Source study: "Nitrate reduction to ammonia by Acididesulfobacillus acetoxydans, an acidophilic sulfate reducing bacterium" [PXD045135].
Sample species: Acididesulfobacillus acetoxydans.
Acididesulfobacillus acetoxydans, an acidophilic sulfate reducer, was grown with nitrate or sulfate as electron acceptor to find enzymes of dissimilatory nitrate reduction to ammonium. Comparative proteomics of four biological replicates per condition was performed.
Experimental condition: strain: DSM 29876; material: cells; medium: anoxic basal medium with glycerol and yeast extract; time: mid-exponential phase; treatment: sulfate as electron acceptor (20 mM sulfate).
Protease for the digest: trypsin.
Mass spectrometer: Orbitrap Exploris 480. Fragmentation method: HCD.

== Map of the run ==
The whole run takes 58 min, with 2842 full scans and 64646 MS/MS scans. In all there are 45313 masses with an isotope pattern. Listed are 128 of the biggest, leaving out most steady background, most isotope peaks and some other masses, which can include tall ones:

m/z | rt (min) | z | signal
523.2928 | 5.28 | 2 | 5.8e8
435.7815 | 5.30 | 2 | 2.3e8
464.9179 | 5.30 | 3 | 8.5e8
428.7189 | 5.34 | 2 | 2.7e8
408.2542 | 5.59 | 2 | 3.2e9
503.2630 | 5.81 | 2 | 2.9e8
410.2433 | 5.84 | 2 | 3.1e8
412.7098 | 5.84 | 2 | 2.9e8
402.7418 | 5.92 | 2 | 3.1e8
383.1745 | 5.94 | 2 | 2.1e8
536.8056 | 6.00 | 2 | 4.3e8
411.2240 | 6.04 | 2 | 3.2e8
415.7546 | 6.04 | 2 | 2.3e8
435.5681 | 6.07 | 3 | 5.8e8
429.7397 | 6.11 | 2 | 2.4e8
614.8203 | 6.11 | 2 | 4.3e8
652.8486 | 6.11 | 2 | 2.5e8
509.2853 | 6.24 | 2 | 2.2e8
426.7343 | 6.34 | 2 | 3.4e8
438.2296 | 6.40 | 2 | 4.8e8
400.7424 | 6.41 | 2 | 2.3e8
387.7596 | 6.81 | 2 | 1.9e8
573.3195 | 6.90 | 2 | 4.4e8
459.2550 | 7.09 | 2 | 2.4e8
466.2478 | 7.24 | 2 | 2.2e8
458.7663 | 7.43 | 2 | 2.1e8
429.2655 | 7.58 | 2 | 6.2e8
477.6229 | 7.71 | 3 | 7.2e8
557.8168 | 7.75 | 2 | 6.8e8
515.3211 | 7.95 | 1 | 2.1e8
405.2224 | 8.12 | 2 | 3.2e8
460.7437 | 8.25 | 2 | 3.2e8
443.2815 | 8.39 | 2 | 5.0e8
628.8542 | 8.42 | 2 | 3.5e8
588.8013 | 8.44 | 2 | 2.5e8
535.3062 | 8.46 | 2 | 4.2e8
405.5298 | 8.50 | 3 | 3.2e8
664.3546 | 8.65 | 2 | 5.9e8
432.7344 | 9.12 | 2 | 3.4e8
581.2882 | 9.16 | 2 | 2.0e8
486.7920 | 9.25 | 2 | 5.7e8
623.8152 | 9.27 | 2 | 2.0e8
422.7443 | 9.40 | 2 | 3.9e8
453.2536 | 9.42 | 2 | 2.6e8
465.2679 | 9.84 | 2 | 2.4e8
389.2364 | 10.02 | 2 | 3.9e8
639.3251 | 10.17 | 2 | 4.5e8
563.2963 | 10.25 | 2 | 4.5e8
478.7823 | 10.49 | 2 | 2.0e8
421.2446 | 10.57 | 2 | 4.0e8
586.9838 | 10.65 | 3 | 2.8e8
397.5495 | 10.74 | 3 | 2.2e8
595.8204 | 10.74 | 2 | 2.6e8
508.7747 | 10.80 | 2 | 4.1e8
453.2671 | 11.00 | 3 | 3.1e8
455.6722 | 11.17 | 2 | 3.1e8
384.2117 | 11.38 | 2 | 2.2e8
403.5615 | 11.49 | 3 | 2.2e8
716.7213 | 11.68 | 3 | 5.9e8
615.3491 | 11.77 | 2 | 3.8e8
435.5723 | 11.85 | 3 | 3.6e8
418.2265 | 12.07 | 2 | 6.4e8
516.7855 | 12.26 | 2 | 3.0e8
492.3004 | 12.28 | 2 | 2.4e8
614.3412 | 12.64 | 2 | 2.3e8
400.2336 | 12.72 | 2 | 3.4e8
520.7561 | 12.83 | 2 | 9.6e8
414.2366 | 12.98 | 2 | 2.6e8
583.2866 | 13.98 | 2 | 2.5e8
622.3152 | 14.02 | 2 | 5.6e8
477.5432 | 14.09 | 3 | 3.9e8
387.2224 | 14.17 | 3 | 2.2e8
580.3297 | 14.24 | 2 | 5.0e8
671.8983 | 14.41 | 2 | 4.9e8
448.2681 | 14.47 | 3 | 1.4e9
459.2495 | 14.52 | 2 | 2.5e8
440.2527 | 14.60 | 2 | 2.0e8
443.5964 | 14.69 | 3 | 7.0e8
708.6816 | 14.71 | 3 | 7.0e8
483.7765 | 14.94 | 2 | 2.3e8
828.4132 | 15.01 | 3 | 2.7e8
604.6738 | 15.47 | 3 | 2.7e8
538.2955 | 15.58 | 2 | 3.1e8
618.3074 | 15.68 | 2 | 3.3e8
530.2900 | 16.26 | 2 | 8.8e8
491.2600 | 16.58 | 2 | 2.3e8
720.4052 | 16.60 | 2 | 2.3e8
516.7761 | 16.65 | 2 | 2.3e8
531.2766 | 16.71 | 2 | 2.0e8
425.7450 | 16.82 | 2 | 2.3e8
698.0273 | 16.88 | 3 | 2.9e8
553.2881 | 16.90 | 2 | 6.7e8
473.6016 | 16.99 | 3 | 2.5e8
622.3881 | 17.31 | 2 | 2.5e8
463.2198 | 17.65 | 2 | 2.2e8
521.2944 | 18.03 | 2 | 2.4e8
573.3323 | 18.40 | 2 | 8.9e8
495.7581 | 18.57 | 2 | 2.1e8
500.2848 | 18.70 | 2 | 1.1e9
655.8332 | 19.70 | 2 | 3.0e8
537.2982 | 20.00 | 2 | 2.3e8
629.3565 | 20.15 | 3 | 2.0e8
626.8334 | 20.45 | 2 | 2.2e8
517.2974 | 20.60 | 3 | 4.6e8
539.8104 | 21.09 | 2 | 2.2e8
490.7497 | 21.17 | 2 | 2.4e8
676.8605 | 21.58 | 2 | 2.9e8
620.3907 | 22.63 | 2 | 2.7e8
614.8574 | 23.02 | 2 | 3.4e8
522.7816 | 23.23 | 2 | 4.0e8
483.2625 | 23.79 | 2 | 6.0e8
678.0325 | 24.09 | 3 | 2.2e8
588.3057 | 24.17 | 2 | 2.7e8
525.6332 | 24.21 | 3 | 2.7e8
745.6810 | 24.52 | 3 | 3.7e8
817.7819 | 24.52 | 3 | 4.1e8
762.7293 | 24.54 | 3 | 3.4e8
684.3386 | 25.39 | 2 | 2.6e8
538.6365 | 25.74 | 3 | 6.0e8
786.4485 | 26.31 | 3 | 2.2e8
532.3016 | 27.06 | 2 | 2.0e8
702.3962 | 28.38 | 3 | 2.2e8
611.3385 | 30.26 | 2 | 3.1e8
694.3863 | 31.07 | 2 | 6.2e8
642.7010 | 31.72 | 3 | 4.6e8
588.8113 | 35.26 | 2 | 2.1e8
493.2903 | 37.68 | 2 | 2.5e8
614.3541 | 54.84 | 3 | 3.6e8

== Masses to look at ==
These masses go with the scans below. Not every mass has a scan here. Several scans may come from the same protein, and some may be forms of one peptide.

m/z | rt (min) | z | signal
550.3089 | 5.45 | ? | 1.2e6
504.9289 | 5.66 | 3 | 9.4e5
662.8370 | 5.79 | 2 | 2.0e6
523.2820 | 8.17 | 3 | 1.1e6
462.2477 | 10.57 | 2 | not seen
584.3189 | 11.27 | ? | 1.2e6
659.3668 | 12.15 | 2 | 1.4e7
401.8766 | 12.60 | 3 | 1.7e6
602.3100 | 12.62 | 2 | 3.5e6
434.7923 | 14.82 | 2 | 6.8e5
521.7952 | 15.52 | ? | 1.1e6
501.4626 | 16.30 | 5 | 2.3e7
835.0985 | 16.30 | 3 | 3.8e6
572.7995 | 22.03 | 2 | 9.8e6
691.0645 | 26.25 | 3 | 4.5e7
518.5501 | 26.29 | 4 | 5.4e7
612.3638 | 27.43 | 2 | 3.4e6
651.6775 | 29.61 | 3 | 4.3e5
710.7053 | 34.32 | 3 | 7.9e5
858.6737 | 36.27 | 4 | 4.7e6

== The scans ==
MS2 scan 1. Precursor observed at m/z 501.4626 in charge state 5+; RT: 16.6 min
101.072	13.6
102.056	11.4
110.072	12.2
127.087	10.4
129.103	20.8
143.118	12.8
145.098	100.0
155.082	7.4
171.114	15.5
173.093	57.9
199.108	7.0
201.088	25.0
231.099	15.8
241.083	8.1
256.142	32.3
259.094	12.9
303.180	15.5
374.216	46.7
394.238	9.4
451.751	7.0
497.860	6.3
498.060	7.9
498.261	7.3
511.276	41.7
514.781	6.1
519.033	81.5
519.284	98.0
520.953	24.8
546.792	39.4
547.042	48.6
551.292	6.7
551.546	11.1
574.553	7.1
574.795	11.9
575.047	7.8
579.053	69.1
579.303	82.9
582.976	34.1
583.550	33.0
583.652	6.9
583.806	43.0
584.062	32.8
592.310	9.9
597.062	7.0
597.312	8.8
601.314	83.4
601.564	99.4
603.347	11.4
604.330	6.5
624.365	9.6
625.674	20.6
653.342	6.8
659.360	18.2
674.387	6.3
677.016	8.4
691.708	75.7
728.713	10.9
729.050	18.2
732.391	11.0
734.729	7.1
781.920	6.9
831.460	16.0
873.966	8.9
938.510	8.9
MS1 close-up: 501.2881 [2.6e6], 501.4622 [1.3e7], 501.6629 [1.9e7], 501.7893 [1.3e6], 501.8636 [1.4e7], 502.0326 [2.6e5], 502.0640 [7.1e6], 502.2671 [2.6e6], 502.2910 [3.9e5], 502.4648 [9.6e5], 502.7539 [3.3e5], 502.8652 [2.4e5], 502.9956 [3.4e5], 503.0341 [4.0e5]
Explained peaks: 303.180 y3 +GAR | 374.216 y4 +A | 511.276 y5 +H | 256.142 y5++ | 624.365 y6 +L | 520.953 y14+++ | 873.966 y16++ +GE | 582.976 y16+++ | 625.674 y17+++ +K | 659.360 y18+++ +T | 691.708 y19+++ +P | 734.729 y20+++ +E | 173.093 b2 +TA | 155.082 b2-H2O | 145.098 a2 | 497.860 p-H2O^5 | 498.060 p-NH3^5 | 102.056 imm. E | 110.072 imm. H | 498.261 p-NH3^5 isotope
Proposed peptides:
1) TAEEPTKGELRDGKGYFLHAGAR [confident]

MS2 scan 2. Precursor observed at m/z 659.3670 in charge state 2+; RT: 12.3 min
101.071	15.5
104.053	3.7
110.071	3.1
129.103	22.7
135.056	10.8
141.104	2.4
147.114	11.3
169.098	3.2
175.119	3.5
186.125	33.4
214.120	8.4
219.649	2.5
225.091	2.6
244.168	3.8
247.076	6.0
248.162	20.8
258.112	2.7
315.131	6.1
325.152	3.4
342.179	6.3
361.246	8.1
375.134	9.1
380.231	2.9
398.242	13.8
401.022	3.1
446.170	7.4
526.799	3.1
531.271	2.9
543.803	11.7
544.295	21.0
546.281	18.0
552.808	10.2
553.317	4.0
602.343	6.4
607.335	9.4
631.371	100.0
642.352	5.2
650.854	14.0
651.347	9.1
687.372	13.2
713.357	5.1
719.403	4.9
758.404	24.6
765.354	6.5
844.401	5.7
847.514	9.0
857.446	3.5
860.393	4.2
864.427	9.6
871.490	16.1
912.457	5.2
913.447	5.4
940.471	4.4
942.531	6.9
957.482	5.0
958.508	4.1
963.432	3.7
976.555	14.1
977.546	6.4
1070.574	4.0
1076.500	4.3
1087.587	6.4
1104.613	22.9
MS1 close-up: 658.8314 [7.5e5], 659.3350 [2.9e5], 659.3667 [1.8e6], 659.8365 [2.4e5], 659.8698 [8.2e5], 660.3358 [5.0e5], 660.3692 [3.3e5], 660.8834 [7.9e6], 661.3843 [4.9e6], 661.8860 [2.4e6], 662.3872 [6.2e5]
Explained peaks: 147.114 y1 +K | 248.162 y2 +T | 361.246 y3 +L | 847.514 y7 | 976.555 y8 +E | 1104.613 y9 +Q | 552.808 y9++ | 602.343 y10++ +V | 214.120 b2 +NV | 342.179 b3 +Q | 713.357 b6 +EKN | 844.401 b7 +M | 957.482 b8 +L | 1070.574 b9 +L | 129.103 y1-H2O | 1087.587 y9-NH3 | 543.803 y9-H2O++ | 544.295 y9-NH3++ | 325.152 b3-NH3 | 940.471 b8-NH3 | 186.125 a2 | 650.854 p-NH3++ | 101.071 imm. Q | 104.053 imm. M
Proposed peptides:
1) NVQEKNMLLTK [confident]
Likely also present: MDQALATSTPGPK (2+, m/z 658.83): 244.168 y2 | 247.076 b2 | 375.134 b3 | 398.242 y4 | 446.170 b4 | 687.372 y7 | 758.404 y8 | 871.490 y9 | 942.531 y10

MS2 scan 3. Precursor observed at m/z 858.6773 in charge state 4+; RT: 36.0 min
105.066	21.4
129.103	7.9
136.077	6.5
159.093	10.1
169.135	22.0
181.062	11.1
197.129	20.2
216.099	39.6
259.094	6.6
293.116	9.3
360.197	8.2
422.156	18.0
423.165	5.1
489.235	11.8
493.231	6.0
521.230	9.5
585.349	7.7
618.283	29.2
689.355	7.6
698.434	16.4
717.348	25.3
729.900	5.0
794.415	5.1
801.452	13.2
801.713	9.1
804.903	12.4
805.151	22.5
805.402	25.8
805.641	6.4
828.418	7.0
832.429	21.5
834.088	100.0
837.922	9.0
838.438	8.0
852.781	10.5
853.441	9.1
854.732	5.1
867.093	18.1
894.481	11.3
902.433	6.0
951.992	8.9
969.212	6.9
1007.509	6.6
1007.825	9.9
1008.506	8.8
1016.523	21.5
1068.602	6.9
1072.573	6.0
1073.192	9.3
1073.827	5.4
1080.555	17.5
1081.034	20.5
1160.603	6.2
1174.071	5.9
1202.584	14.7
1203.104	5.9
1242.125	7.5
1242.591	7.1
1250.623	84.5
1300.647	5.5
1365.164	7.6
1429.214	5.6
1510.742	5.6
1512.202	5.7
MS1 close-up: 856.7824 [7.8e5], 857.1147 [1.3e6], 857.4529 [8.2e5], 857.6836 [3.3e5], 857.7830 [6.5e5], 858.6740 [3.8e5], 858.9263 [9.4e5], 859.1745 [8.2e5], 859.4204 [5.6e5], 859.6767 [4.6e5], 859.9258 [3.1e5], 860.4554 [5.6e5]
Explained peaks: 360.197 y3 +NAR | 585.349 y5 +PK | 698.434 y6 +L | 729.900 y12++ | 794.415 y13++ +E | 837.922 y14++ +S | 894.481 y15++ +L | 951.992 y16++ +D | 1016.523 y17++ +E | 1080.555 y18++ +Q | 801.713 y20+++ +GW | 1250.623 y21++ +P | 834.088 y21+++ | 867.093 y22+++ +V | 1429.214 y24++ +EE | 1510.742 y25++ +Y | 804.903 y27++++ +PV | 216.099 b2 +SQ | 1007.509 y17-H2O++ | 1242.125 y21-NH3++ | 169.135 int. PV-CO | 197.129 int. PV | 259.094 int. EE | 293.116 int. YE | 422.156 int. YEE | 489.235 int. PVYE | 521.230 int. VYEE | 618.283 int. PVYEE | 717.348 int. PVYEEV | 136.077 imm. Y | 159.093 imm. W | 805.151 y27++++ isotope | 805.402 y27++++ 2nd isotope
Proposed peptides:
1) SQPVYEEVPGWQEDLSEVRNFEDLPKNAR [confident]

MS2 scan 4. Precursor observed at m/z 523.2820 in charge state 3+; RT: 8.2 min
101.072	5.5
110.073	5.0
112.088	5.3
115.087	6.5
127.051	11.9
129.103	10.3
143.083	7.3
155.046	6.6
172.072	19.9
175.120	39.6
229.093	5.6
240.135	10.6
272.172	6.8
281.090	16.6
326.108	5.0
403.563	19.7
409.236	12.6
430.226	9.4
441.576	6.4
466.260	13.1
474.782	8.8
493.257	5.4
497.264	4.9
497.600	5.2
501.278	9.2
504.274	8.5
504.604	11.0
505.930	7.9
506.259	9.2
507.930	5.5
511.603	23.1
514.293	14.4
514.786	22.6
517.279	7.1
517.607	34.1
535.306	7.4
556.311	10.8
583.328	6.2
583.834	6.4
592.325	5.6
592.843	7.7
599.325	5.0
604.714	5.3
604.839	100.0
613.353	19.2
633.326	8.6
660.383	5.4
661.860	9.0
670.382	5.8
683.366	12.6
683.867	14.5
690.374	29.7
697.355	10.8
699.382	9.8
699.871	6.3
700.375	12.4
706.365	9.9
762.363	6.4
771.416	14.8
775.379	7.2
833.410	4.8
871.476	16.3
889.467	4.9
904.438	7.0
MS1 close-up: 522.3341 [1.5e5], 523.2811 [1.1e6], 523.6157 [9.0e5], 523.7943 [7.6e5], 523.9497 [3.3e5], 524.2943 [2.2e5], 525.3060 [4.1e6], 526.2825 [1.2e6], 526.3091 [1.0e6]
Explained peaks: 175.120 y1 +R | 613.353 y10++ | 670.382 y11++ +N | 466.260 y12+++ +G | 504.274 y13+++ +N | 172.072 b2 +GN | 229.093 b3 +G | 697.355 b13++ | 474.782 y8-NH3++ | 556.311 y9-NH3++ | 604.839 y10-NH3++ | 661.860 y11-NH3++ | 690.374 y12-NH3++ | 155.046 b2-NH3 | 326.108 b4-NH3 | 517.279 p-H2O+++ | 517.607 p-NH3+++ | 112.088 imm. R-NH3 | 504.604 y13+++ isotope
Proposed peptides:
1) GNGNPYNRGPRPLR [fairly confident]

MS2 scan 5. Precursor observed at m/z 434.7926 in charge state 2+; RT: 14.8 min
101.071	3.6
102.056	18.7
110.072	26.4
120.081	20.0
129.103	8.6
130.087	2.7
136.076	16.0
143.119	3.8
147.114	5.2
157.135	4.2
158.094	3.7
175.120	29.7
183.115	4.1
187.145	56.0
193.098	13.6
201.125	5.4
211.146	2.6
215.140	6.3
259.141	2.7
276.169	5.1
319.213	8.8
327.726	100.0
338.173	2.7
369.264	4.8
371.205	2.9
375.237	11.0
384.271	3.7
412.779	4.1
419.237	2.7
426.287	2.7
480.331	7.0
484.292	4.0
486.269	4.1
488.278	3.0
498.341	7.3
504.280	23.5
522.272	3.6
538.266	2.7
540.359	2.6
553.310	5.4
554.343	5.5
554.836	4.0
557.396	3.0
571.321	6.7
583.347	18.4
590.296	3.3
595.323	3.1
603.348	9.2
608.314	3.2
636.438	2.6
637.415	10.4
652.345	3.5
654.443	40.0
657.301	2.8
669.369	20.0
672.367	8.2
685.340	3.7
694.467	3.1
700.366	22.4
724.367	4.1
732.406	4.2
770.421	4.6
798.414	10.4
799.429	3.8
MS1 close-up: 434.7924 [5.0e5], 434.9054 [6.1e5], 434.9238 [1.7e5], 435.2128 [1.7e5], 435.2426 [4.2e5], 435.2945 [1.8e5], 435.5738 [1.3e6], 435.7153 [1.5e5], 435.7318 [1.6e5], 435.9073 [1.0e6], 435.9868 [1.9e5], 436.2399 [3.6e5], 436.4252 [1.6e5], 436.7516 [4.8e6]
Explained peaks: 175.120 y1 +R | 557.396 y4 +LIR | 654.443 y5 +P | 327.726 y5++ | 384.271 y6++ +I | 215.140 b2 +TI | 694.467 b6 | 158.094 y1-NH3 | 540.359 y4-NH3 | 637.415 y5-NH3 | 319.213 y5-NH3++ | 187.145 a2 | 211.146 int. IP | 480.331 int. PLIR
Proposed peptides:
1) TIPLIRR [fairly confident]

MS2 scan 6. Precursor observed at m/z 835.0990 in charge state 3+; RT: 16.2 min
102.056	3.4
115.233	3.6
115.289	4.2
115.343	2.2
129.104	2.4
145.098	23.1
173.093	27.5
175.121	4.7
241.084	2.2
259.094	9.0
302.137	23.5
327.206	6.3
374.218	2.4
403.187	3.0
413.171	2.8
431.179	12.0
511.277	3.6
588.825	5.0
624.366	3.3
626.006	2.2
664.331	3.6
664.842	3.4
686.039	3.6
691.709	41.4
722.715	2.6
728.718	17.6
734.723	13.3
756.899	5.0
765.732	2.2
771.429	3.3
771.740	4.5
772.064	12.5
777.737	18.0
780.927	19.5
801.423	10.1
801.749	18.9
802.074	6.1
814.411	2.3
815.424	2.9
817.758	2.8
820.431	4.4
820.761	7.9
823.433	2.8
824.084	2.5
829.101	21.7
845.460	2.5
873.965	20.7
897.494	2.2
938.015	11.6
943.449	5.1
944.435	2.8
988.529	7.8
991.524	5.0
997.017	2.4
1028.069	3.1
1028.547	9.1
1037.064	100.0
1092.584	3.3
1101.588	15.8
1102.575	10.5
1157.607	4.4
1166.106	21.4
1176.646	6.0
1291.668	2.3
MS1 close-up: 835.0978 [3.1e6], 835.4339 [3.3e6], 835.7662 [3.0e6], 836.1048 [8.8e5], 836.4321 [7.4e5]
Same neutral mass as scan 1, at another charge and at about the same time. The peaks in common include scan 1's b2, y4, y5, y6, y16++ and y20+++.
Explained peaks: 175.121 y1 +R | 374.218 y4 +AGA | 511.277 y5 +H | 624.366 y6 +L | 771.429 y7 +F | 991.524 y9 +GY | 1176.646 y11 +GK | 588.825 y11++ | 1291.668 y12 +D | 780.927 y14++ +LR | 845.460 y15++ +E | 873.965 y16++ +G | 938.015 y17++ +K | 988.529 y18++ +T | 1037.064 y19++ +P | 1101.588 y20++ +E | 734.723 y20+++ | 1166.106 y21++ +E | 777.737 y21+++ | 801.423 y22+++ +A | 173.093 b2 +TA | 302.137 b3 +E | 431.179 b4 +E | 814.411 b8 | 943.449 b9 +E | 664.331 b12++ +LRD | 756.899 b14++ +GK | 997.017 b18++ | 1102.575 y10-NH3 | 1028.069 y19-H2O++ | 1028.547 y19-NH3++ | 1092.584 y20-H2O++ | 1157.607 y21-NH3++ | 413.171 b4-H2O | 145.098 a2 | 403.187 a4 | 829.101 p-H2O+++ | 241.084 int. EE-H2O | 259.094 int. EE | 327.206 int. PTK | 102.056 imm. E
Proposed peptides:
1) TAEEPTKGELRDGKGYFLHAGAR [confident]

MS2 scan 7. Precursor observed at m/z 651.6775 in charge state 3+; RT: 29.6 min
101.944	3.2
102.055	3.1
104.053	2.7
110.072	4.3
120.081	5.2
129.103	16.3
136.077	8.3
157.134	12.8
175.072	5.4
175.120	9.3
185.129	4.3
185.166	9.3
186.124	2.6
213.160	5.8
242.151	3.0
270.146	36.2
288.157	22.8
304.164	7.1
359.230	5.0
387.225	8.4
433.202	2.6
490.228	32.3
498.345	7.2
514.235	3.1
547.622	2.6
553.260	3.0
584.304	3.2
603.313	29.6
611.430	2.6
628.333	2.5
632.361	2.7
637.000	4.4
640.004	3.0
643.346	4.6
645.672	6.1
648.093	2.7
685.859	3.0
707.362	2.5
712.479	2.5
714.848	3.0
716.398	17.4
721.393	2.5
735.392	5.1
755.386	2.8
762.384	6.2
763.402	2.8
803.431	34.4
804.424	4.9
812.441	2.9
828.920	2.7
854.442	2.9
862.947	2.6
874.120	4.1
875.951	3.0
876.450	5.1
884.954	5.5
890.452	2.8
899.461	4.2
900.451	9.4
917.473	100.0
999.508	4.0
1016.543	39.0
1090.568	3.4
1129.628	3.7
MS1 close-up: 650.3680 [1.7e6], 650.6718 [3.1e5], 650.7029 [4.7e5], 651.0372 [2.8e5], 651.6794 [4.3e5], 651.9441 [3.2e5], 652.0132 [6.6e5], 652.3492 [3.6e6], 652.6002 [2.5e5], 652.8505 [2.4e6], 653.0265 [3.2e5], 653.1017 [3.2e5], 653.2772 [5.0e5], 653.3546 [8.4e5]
Explained peaks: 175.120 y1 +R | 498.345 y4 +PLI | 611.430 y5 +I | 712.479 y6 +T | 763.402 y13++ | 884.954 y15++ +EN | 185.129 b2 +AI | 875.951 y15-H2O++ | 876.450 y15-NH3++ | 157.134 a2 | 645.672 p-H2O+++ | 102.055 imm. E | 120.081 imm. F
Proposed peptides:
1) AIENFDIGKTNTIPLIR and a calcium ion in place of two protons (+37.947 Da), position not fixed by the fragments [tentative]

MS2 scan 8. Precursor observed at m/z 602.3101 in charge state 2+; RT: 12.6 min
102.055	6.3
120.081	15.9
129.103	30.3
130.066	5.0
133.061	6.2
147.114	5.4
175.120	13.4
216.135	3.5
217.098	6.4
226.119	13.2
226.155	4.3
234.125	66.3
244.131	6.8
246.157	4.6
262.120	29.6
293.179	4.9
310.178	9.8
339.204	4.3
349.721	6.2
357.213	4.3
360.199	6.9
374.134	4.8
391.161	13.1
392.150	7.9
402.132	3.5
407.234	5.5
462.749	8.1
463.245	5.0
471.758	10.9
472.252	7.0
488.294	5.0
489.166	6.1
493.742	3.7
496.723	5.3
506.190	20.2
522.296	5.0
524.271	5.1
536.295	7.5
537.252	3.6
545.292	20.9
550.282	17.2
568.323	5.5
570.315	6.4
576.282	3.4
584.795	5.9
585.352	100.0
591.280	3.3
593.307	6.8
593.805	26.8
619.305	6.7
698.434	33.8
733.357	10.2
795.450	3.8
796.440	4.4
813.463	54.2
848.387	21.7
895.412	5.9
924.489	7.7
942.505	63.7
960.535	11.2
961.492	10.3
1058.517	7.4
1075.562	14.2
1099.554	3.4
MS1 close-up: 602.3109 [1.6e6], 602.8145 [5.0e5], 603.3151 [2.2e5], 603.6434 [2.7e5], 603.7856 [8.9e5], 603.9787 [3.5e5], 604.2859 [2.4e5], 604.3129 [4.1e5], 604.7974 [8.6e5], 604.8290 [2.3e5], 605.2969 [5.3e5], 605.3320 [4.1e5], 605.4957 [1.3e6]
Compared with scan 3, this peptide measures about 2228.07 Da lighter. Shared peaks include scan 3's y3, y5 and y6.
Explained peaks: 175.120 y1 +R | 246.157 y2 +A | 360.199 y3 +N | 488.294 y4 +K | 585.352 y5 +P | 293.179 y5++ | 698.434 y6 +L | 349.721 y6++ | 813.463 y7 +D | 407.234 y7++ | 942.505 y8 +E | 471.758 y8++ | 545.292 y9++ +F | 262.120 b2 +NF | 391.161 b3 +E | 506.190 b4 +D | 568.323 y5-NH3 | 795.450 y7-H2O | 796.440 y7-NH3 | 924.489 y8-H2O | 462.749 y8-H2O++ | 463.245 y8-NH3++ | 374.134 b3-NH3 | 489.166 b4-NH3 | 234.125 a2 | 593.307 p-H2O++ | 593.805 p-NH3++ | 226.155 int. PK | 392.150 int. FED | 102.055 imm. E | 120.081 imm. F
Proposed peptides:
1) NFEDLPKNAR [confident]

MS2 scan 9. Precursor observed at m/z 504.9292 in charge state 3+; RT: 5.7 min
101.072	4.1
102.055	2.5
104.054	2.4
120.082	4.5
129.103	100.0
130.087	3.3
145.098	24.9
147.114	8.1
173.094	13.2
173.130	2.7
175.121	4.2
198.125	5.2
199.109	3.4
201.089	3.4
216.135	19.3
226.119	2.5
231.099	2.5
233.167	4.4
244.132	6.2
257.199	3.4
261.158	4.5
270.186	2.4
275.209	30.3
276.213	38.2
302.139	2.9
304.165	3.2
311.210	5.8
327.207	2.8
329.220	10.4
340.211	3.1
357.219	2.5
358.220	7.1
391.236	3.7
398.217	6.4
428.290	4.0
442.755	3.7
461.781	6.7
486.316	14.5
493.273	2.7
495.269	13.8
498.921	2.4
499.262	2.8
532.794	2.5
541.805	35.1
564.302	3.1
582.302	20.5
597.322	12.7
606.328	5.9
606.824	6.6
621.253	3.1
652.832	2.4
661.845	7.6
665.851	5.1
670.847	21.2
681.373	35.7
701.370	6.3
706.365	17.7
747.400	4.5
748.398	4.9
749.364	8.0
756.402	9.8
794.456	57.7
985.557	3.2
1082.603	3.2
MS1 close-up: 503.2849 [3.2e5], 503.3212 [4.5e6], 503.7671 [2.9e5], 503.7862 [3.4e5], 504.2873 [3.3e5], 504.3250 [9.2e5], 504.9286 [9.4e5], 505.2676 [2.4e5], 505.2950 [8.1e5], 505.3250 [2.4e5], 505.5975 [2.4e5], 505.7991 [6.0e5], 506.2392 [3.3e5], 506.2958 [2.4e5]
Compared with scan 6, this peptide measures about 990.51 Da lighter. Shared peaks include scan 6's b2 and b3. Moved by the same mass, divided by the ion's charge: that scan's y17++ to 442.755 (y8++ here), y18++ to 493.273 (y9++ here), y19++ to 541.805 (y10++ here), y20++ to 606.328 (y11++ here), y21++ to 670.847 (y12++ here).
Explained peaks: 147.114 y1 +K | 756.402 y7 | 442.755 y8++ +K | 985.557 y9 +T | 493.273 y9++ | 1082.603 y10 +P | 541.805 y10++ | 606.328 y11++ +E | 670.847 y12++ +E | 706.365 y13++ +A | 173.094 b2 +TA | 302.139 b3 +E | 606.824 b11++ | 129.103 y1-H2O | 130.087 y1-NH3 | 681.373 y6-H2O | 532.794 y10-H2O++ | 597.322 y11-H2O++ | 661.845 y12-H2O++ | 145.098 a2 | 498.921 p-H2O+++ | 499.262 p-NH3+++ | 327.207 int. PTK | 102.055 imm. E
Proposed peptides:
1) TAEEPTKGELRD[Dehydrated]GK [leaning]
2) TAEEPTKGE[Dehydrated]LRDGK [doubtful]
The fragments leave the site open.

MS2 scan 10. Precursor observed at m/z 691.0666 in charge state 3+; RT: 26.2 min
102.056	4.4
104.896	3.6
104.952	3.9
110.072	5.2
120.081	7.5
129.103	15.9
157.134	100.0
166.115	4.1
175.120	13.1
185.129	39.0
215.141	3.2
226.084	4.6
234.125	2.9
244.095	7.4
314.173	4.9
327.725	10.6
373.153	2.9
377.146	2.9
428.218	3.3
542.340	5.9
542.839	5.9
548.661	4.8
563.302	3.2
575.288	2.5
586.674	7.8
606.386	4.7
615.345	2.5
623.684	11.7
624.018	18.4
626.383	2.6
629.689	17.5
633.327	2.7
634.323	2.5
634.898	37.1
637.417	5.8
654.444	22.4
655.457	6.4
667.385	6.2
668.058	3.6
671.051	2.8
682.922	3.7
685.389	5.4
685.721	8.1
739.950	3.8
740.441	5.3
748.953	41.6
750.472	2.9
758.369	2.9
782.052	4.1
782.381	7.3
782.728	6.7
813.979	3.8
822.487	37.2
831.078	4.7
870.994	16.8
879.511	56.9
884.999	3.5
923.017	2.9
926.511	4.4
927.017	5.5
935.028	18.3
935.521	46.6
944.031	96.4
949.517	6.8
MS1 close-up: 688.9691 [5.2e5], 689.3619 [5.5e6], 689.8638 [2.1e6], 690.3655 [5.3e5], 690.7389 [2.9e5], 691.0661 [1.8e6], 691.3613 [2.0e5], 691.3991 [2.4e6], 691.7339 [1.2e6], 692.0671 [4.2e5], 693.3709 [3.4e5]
Relative to scan 5, this peptide measures about 1202.61 Da heavier. Recurring here: that scan's y1, y5 and y5++.
Explained peaks: 175.120 y1 +R | 166.115 y2++ +R | 654.444 y5 +PLI | 327.725 y5++ | 542.340 y9++ | 606.386 y10++ +K | 634.898 y11++ +G | 748.953 y13++ +DI | 822.487 y14++ +F | 879.511 y15++ +N | 586.674 y15+++ | 944.031 y16++ +E | 629.689 y16+++ | 667.385 y17+++ +I | 185.129 b2 +AI | 314.173 b3 +E | 428.218 b4 +N | 575.288 b5 +F | 637.417 y5-NH3 | 626.383 y11-NH3++ | 682.922 y12-NH3++ | 739.950 y13-H2O++ | 740.441 y13-NH3++ | 813.979 y14-NH3++ | 935.028 y16-H2O++ | 935.521 y16-NH3++ | 157.134 a2 | 685.389 p-NH3+++ | 215.141 int. TI | 226.084 int. EN-H2O | 244.095 int. EN | 377.146 int. NFD | 102.056 imm. E | 120.081 imm. F | 542.839 y9++ isotope | 685.721 p-NH3+++ isotope
Proposed peptides:
1) AIENFDIGKTNTIPLIRR [confident]

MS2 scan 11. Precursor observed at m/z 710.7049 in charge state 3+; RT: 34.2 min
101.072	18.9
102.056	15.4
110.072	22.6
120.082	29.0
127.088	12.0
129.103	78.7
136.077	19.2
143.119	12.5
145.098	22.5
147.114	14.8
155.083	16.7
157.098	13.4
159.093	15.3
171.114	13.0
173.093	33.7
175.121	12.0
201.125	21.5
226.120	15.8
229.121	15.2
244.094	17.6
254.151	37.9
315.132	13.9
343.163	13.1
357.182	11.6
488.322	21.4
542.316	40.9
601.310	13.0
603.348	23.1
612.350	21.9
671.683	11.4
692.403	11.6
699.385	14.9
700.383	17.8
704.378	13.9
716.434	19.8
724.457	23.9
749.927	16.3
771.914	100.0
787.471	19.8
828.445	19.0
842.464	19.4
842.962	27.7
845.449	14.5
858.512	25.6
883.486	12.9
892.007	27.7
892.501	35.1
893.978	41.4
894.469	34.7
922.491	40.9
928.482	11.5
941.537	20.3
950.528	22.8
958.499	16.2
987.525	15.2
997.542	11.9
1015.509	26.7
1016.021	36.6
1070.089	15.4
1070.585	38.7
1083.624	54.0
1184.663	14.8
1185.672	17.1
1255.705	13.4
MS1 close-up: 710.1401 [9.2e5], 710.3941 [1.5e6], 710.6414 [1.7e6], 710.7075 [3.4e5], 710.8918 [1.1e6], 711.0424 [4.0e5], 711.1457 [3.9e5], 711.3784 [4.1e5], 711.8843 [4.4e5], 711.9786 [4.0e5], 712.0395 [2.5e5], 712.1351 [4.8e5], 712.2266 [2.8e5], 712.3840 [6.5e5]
Explained peaks: 175.121 y1 +R | 771.914 y13++ | 845.449 y14++ +F | 893.978 y15++ +P | 922.491 y16++ +G | 1015.509 y18++ +GE | 157.098 b2 +VG | 343.163 b4 +EG | 842.464 y7-H2O | 129.103 a2 | 244.094 int. GEG | 102.056 imm. E | 120.082 imm. F
Proposed peptides:
1) VGEGPFPTELLEETGERIR via the M+1 peak [fairly confident]

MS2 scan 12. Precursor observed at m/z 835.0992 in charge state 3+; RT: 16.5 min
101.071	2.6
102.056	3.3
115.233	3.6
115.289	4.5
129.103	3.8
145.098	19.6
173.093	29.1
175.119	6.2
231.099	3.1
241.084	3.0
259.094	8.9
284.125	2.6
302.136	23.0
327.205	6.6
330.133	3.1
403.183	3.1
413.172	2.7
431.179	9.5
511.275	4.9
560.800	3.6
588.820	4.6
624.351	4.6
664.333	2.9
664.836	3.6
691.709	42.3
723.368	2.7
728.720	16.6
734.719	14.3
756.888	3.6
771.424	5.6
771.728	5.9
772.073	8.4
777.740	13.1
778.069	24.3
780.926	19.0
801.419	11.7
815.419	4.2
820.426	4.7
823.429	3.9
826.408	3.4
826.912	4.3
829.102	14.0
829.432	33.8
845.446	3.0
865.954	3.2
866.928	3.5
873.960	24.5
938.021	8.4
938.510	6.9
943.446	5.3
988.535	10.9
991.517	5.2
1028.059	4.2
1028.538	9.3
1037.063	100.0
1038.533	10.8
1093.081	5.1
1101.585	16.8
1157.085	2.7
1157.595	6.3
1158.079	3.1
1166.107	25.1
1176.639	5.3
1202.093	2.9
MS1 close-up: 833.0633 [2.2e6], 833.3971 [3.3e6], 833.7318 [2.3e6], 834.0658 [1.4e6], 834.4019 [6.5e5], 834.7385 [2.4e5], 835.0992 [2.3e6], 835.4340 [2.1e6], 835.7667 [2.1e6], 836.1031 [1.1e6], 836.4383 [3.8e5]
Same precursor as scan 6 and at about the same time. The peaks in common include that scan's y17++, y18++, y19++, y20++, y20+++, y21++, y21+++ and y22+++.
Explained peaks: 175.119 y1 +R | 511.275 y5 | 624.351 y6 +L | 771.424 y7 +F | 991.517 y9 +GY | 1176.639 y11 +GK | 588.820 y11++ | 780.926 y14++ +LRD | 845.446 y15++ +E | 873.960 y16++ +G | 938.021 y17++ +K | 988.535 y18++ +T | 1037.063 y19++ +P | 1101.585 y20++ +E | 734.719 y20+++ | 1166.107 y21++ +E | 777.740 y21+++ | 801.419 y22+++ +A | 173.093 b2 +TA | 302.136 b3 +E | 431.179 b4 +E | 943.446 b9 | 664.333 b12++ +LRD | 756.888 b14++ +GK | 866.928 b16++ +GY | 1028.059 y19-H2O++ | 1028.538 y19-NH3++ | 1093.081 y20-NH3++ | 1157.085 y21-H2O++ | 1157.595 y21-NH3++ | 284.125 b3-H2O | 413.172 b4-H2O | 1038.533 b10-H2O | 145.098 a2 | 403.183 a4 | 829.102 p-H2O+++ | 829.432 p-NH3+++ | 231.099 int. EE-CO | 241.084 int. EE-H2O | 259.094 int. EE | 327.205 int. PTK | 330.133 int. AEE | 102.056 imm. E | 664.836 b12++ isotope | 778.069 y21+++ isotope
Proposed peptides:
1) TAEEPTKGELRDGKGYFLHAGAR [confident]

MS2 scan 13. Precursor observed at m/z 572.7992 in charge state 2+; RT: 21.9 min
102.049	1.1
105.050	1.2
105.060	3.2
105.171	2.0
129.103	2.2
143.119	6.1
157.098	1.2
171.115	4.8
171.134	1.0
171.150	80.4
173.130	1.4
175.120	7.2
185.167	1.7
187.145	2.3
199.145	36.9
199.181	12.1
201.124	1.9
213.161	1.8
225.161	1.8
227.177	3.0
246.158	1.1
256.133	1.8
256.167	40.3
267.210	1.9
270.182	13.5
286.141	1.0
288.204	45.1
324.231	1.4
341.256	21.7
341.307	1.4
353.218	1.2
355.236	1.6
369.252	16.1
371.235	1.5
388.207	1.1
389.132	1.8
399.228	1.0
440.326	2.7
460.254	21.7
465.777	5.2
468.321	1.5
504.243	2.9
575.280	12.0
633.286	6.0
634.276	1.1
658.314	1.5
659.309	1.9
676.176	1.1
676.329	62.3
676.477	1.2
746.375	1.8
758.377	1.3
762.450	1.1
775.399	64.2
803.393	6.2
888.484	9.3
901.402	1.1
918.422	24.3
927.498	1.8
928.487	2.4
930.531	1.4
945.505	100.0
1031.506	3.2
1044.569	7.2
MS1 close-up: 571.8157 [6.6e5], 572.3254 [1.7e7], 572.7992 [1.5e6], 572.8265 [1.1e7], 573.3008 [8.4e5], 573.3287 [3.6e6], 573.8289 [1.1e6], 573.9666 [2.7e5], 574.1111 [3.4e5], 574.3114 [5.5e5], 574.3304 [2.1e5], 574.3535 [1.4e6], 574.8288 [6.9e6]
Explained peaks: 175.120 y1 +R | 246.158 y2 +A | 504.243 y4 +EE | 633.286 y5 +E | 746.375 y6 +L | 803.393 y7 +G | 918.422 y8 +D | 1031.506 y9 +L | 227.177 b2 +LL | 399.228 b4 +DG | 901.402 y8-NH3 | 199.181 a2
Proposed peptides:
1) LLDGLEEEAR [fairly confident]
Likely also present: VVGLVTDGDLR (2+, m/z 572.32): 199.145 b2 | 256.167 b3 | 288.204 y2 | 369.252 b4 | 460.254 y4 | 468.321 b5 | 575.280 y5 | 676.329 y6 | 775.399 y7 | 888.484 y8 | 945.505 y9 | 1044.569 y10

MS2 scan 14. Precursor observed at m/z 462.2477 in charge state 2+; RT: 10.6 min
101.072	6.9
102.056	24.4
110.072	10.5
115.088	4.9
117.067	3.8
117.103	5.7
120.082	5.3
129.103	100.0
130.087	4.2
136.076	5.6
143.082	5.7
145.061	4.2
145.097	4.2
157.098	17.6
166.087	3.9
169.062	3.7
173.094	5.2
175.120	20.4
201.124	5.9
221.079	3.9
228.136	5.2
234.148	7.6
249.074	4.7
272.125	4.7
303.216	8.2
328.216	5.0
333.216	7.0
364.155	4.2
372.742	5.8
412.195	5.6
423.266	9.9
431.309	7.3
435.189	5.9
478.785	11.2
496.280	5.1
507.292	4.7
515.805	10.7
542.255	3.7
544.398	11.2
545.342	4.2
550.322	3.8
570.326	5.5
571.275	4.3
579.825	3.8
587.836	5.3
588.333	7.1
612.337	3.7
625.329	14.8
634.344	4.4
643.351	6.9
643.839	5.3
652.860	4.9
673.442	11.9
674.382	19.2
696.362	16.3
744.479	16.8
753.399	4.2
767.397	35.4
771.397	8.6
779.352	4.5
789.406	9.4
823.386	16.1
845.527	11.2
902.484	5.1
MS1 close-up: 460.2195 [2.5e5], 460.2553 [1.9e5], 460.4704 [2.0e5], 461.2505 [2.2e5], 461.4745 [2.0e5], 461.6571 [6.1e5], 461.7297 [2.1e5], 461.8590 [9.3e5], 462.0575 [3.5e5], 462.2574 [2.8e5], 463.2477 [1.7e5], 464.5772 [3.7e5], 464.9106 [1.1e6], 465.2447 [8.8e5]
Explained peaks: 234.148 y2 +SK | 333.216 y3 +V | 496.280 y4 +Y | 625.329 y5 +E | 696.362 y6 +A | 767.397 y7 +A | 157.098 b2 +GV | 228.136 b3 +A | 130.087 y1-NH3 | 129.103 a2 | 272.125 int. AAE | 364.155 int. AEY | 435.189 int. AAEY | 102.056 imm. E | 136.076 imm. Y
Proposed peptides:
1) GVAAEYVSK [confident]
Likely also present: VTKEETTIVEGSGQTAEIKKR (5+, m/z 461.66): 175.120 y1 | 201.124 b2 | 303.216 y2 | 431.309 y3 | 544.398 y4 | 673.442 y5 | 744.479 y6 | 789.406 b7 | 845.527 y7 | 902.484 b8

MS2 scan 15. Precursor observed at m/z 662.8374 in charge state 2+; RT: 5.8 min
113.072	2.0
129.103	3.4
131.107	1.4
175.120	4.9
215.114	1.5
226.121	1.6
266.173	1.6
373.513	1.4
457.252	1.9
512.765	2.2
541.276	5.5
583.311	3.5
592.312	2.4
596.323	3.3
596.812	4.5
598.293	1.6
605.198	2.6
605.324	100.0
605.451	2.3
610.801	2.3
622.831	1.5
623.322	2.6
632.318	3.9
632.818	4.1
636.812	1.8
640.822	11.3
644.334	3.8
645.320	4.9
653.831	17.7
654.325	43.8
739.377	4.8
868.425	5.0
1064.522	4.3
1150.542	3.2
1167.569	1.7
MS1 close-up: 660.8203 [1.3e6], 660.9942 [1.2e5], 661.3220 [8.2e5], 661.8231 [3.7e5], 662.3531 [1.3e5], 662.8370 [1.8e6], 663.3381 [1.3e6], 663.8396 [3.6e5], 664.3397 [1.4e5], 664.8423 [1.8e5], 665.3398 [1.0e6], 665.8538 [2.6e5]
Explained peaks: 175.120 y1 +R | 592.312 y6 | 739.377 y7 +F | 868.425 y8 +E | 512.765 y9++ +R | 541.276 y10++ +G | 605.324 y11++ +K | 457.252 b4 | 215.114 y2-NH3 | 1064.522 y10-NH3 | 596.323 y11-H2O++ | 596.812 y11-NH3++ | 226.121 b2-H2O | 653.831 p-H2O++ | 654.325 p-NH3++
Proposed peptides:
1) DKGREFGTTTGR [confident]

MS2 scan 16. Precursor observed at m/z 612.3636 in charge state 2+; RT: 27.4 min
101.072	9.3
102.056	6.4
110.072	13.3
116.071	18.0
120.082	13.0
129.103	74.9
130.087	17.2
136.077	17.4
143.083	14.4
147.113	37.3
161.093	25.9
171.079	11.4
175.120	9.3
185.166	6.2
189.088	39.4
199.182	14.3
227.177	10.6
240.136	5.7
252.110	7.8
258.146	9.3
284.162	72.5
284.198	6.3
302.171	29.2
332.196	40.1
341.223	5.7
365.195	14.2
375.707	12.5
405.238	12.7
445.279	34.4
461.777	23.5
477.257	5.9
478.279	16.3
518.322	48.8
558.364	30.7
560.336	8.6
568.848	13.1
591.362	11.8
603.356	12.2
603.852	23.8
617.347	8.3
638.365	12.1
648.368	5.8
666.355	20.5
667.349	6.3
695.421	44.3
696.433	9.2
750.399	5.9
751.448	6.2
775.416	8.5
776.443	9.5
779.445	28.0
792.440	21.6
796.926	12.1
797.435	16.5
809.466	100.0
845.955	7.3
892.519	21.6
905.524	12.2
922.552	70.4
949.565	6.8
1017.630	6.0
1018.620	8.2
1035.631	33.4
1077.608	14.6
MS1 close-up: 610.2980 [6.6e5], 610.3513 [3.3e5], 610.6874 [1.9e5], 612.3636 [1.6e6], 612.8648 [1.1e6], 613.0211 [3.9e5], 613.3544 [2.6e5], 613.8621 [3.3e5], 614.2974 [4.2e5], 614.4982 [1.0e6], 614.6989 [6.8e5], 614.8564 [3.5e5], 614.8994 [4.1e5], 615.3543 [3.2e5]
Explained peaks: 147.113 y1 +K | 332.196 y3 +GQ | 445.279 y4 +L | 558.364 y5 +L | 695.421 y6 +H | 809.466 y7 +N | 405.238 y7++ | 922.552 y8 +L | 461.777 y8++ | 1035.631 y9 +L | 518.322 y9++ | 568.848 y10++ +T | 189.088 b2 +ST | 302.171 b3 +L | 666.355 b6 +LNH | 779.445 b7 +L | 892.519 b8 +L | 949.565 b9 +G | 1077.608 b10 +Q | 129.103 y1-H2O | 130.087 y1-NH3 | 258.146 y2-NH3 | 792.440 y7-NH3 | 905.524 y8-NH3 | 1018.620 y9-NH3 | 560.336 y10-NH3++ | 171.079 b2-H2O | 284.162 b3-H2O | 161.093 a2 | 638.365 a6 | 751.448 a7 | 603.356 p-H2O++ | 603.852 p-NH3++ | 199.182 int. LL-CO | 227.177 int. LL | 252.110 int. NH | 284.198 int. LLG | 365.195 int. LNH | 478.279 int. LLNH | 101.072 imm. Q | 110.072 imm. H
Proposed peptides:
1) STLLNHLLGQK [confident]

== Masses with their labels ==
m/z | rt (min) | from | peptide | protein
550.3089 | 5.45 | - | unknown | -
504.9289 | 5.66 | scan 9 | TAEEPTKGELRD[Dehydrated]GK (site uncertain) | Uncharacterized protein (A0A8S0VVP9)
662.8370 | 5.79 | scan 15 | DKGREFGTTTGR | purA
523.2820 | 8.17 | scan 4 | GNGNPYNRGPRPLR | NTF2-like domain protein (A0A8S0VXC6)
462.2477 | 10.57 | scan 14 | GVAAEYVSK | trpS
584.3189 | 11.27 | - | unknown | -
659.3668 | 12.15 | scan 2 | NVQEKNMLLTK | purA
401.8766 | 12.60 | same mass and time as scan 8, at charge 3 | NFEDLPKNAR | purA
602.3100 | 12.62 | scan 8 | NFEDLPKNAR | purA
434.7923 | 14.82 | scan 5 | TIPLIRR | Uncharacterized protein (A0A8S0VVP9)
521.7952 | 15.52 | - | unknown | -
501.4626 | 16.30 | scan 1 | TAEEPTKGELRDGKGYFLHAGAR | Uncharacterized protein (A0A8S0VVP9)
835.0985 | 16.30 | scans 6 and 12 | TAEEPTKGELRDGKGYFLHAGAR | Uncharacterized protein (A0A8S0VVP9)
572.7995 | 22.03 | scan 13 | LLDGLEEEAR | purA
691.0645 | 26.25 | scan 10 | AIENFDIGKTNTIPLIRR | Uncharacterized protein (A0A8S0VVP9)
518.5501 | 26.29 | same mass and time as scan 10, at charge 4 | AIENFDIGKTNTIPLIRR | Uncharacterized protein (A0A8S0VVP9)
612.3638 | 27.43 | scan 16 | STLLNHLLGQK | era
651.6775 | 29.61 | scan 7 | AIENFDIGKTNTIPLIR with a calcium ion in place of two protons (+37.947 Da) (unlocalised) (only a guess) | Uncharacterized protein (A0A8S0VVP9), if the peptide is right
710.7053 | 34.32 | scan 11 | VGEGPFPTELLEETGERIR via the M+1 peak | purA
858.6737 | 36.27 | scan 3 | SQPVYEEVPGWQEDLSEVRNFEDLPKNAR | purA

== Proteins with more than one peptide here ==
- Scans 1, 5, 6, 9, 10 and 12: 4 peptides of Uncharacterized protein (DEACI_0572, A0A8S0VVP9). These scans cover residues 140-157 and 164-186 of its 203 residues. Scan 7 may belong here too.
- Scans 2, 3, 8, 11, 13 and 15: 6 peptides of Adenylosuccinate synthetase (purA, A0A8S0WE23). These scans cover residues 111-120, 163-173, 272-302 and 366-394 of its 427 residues.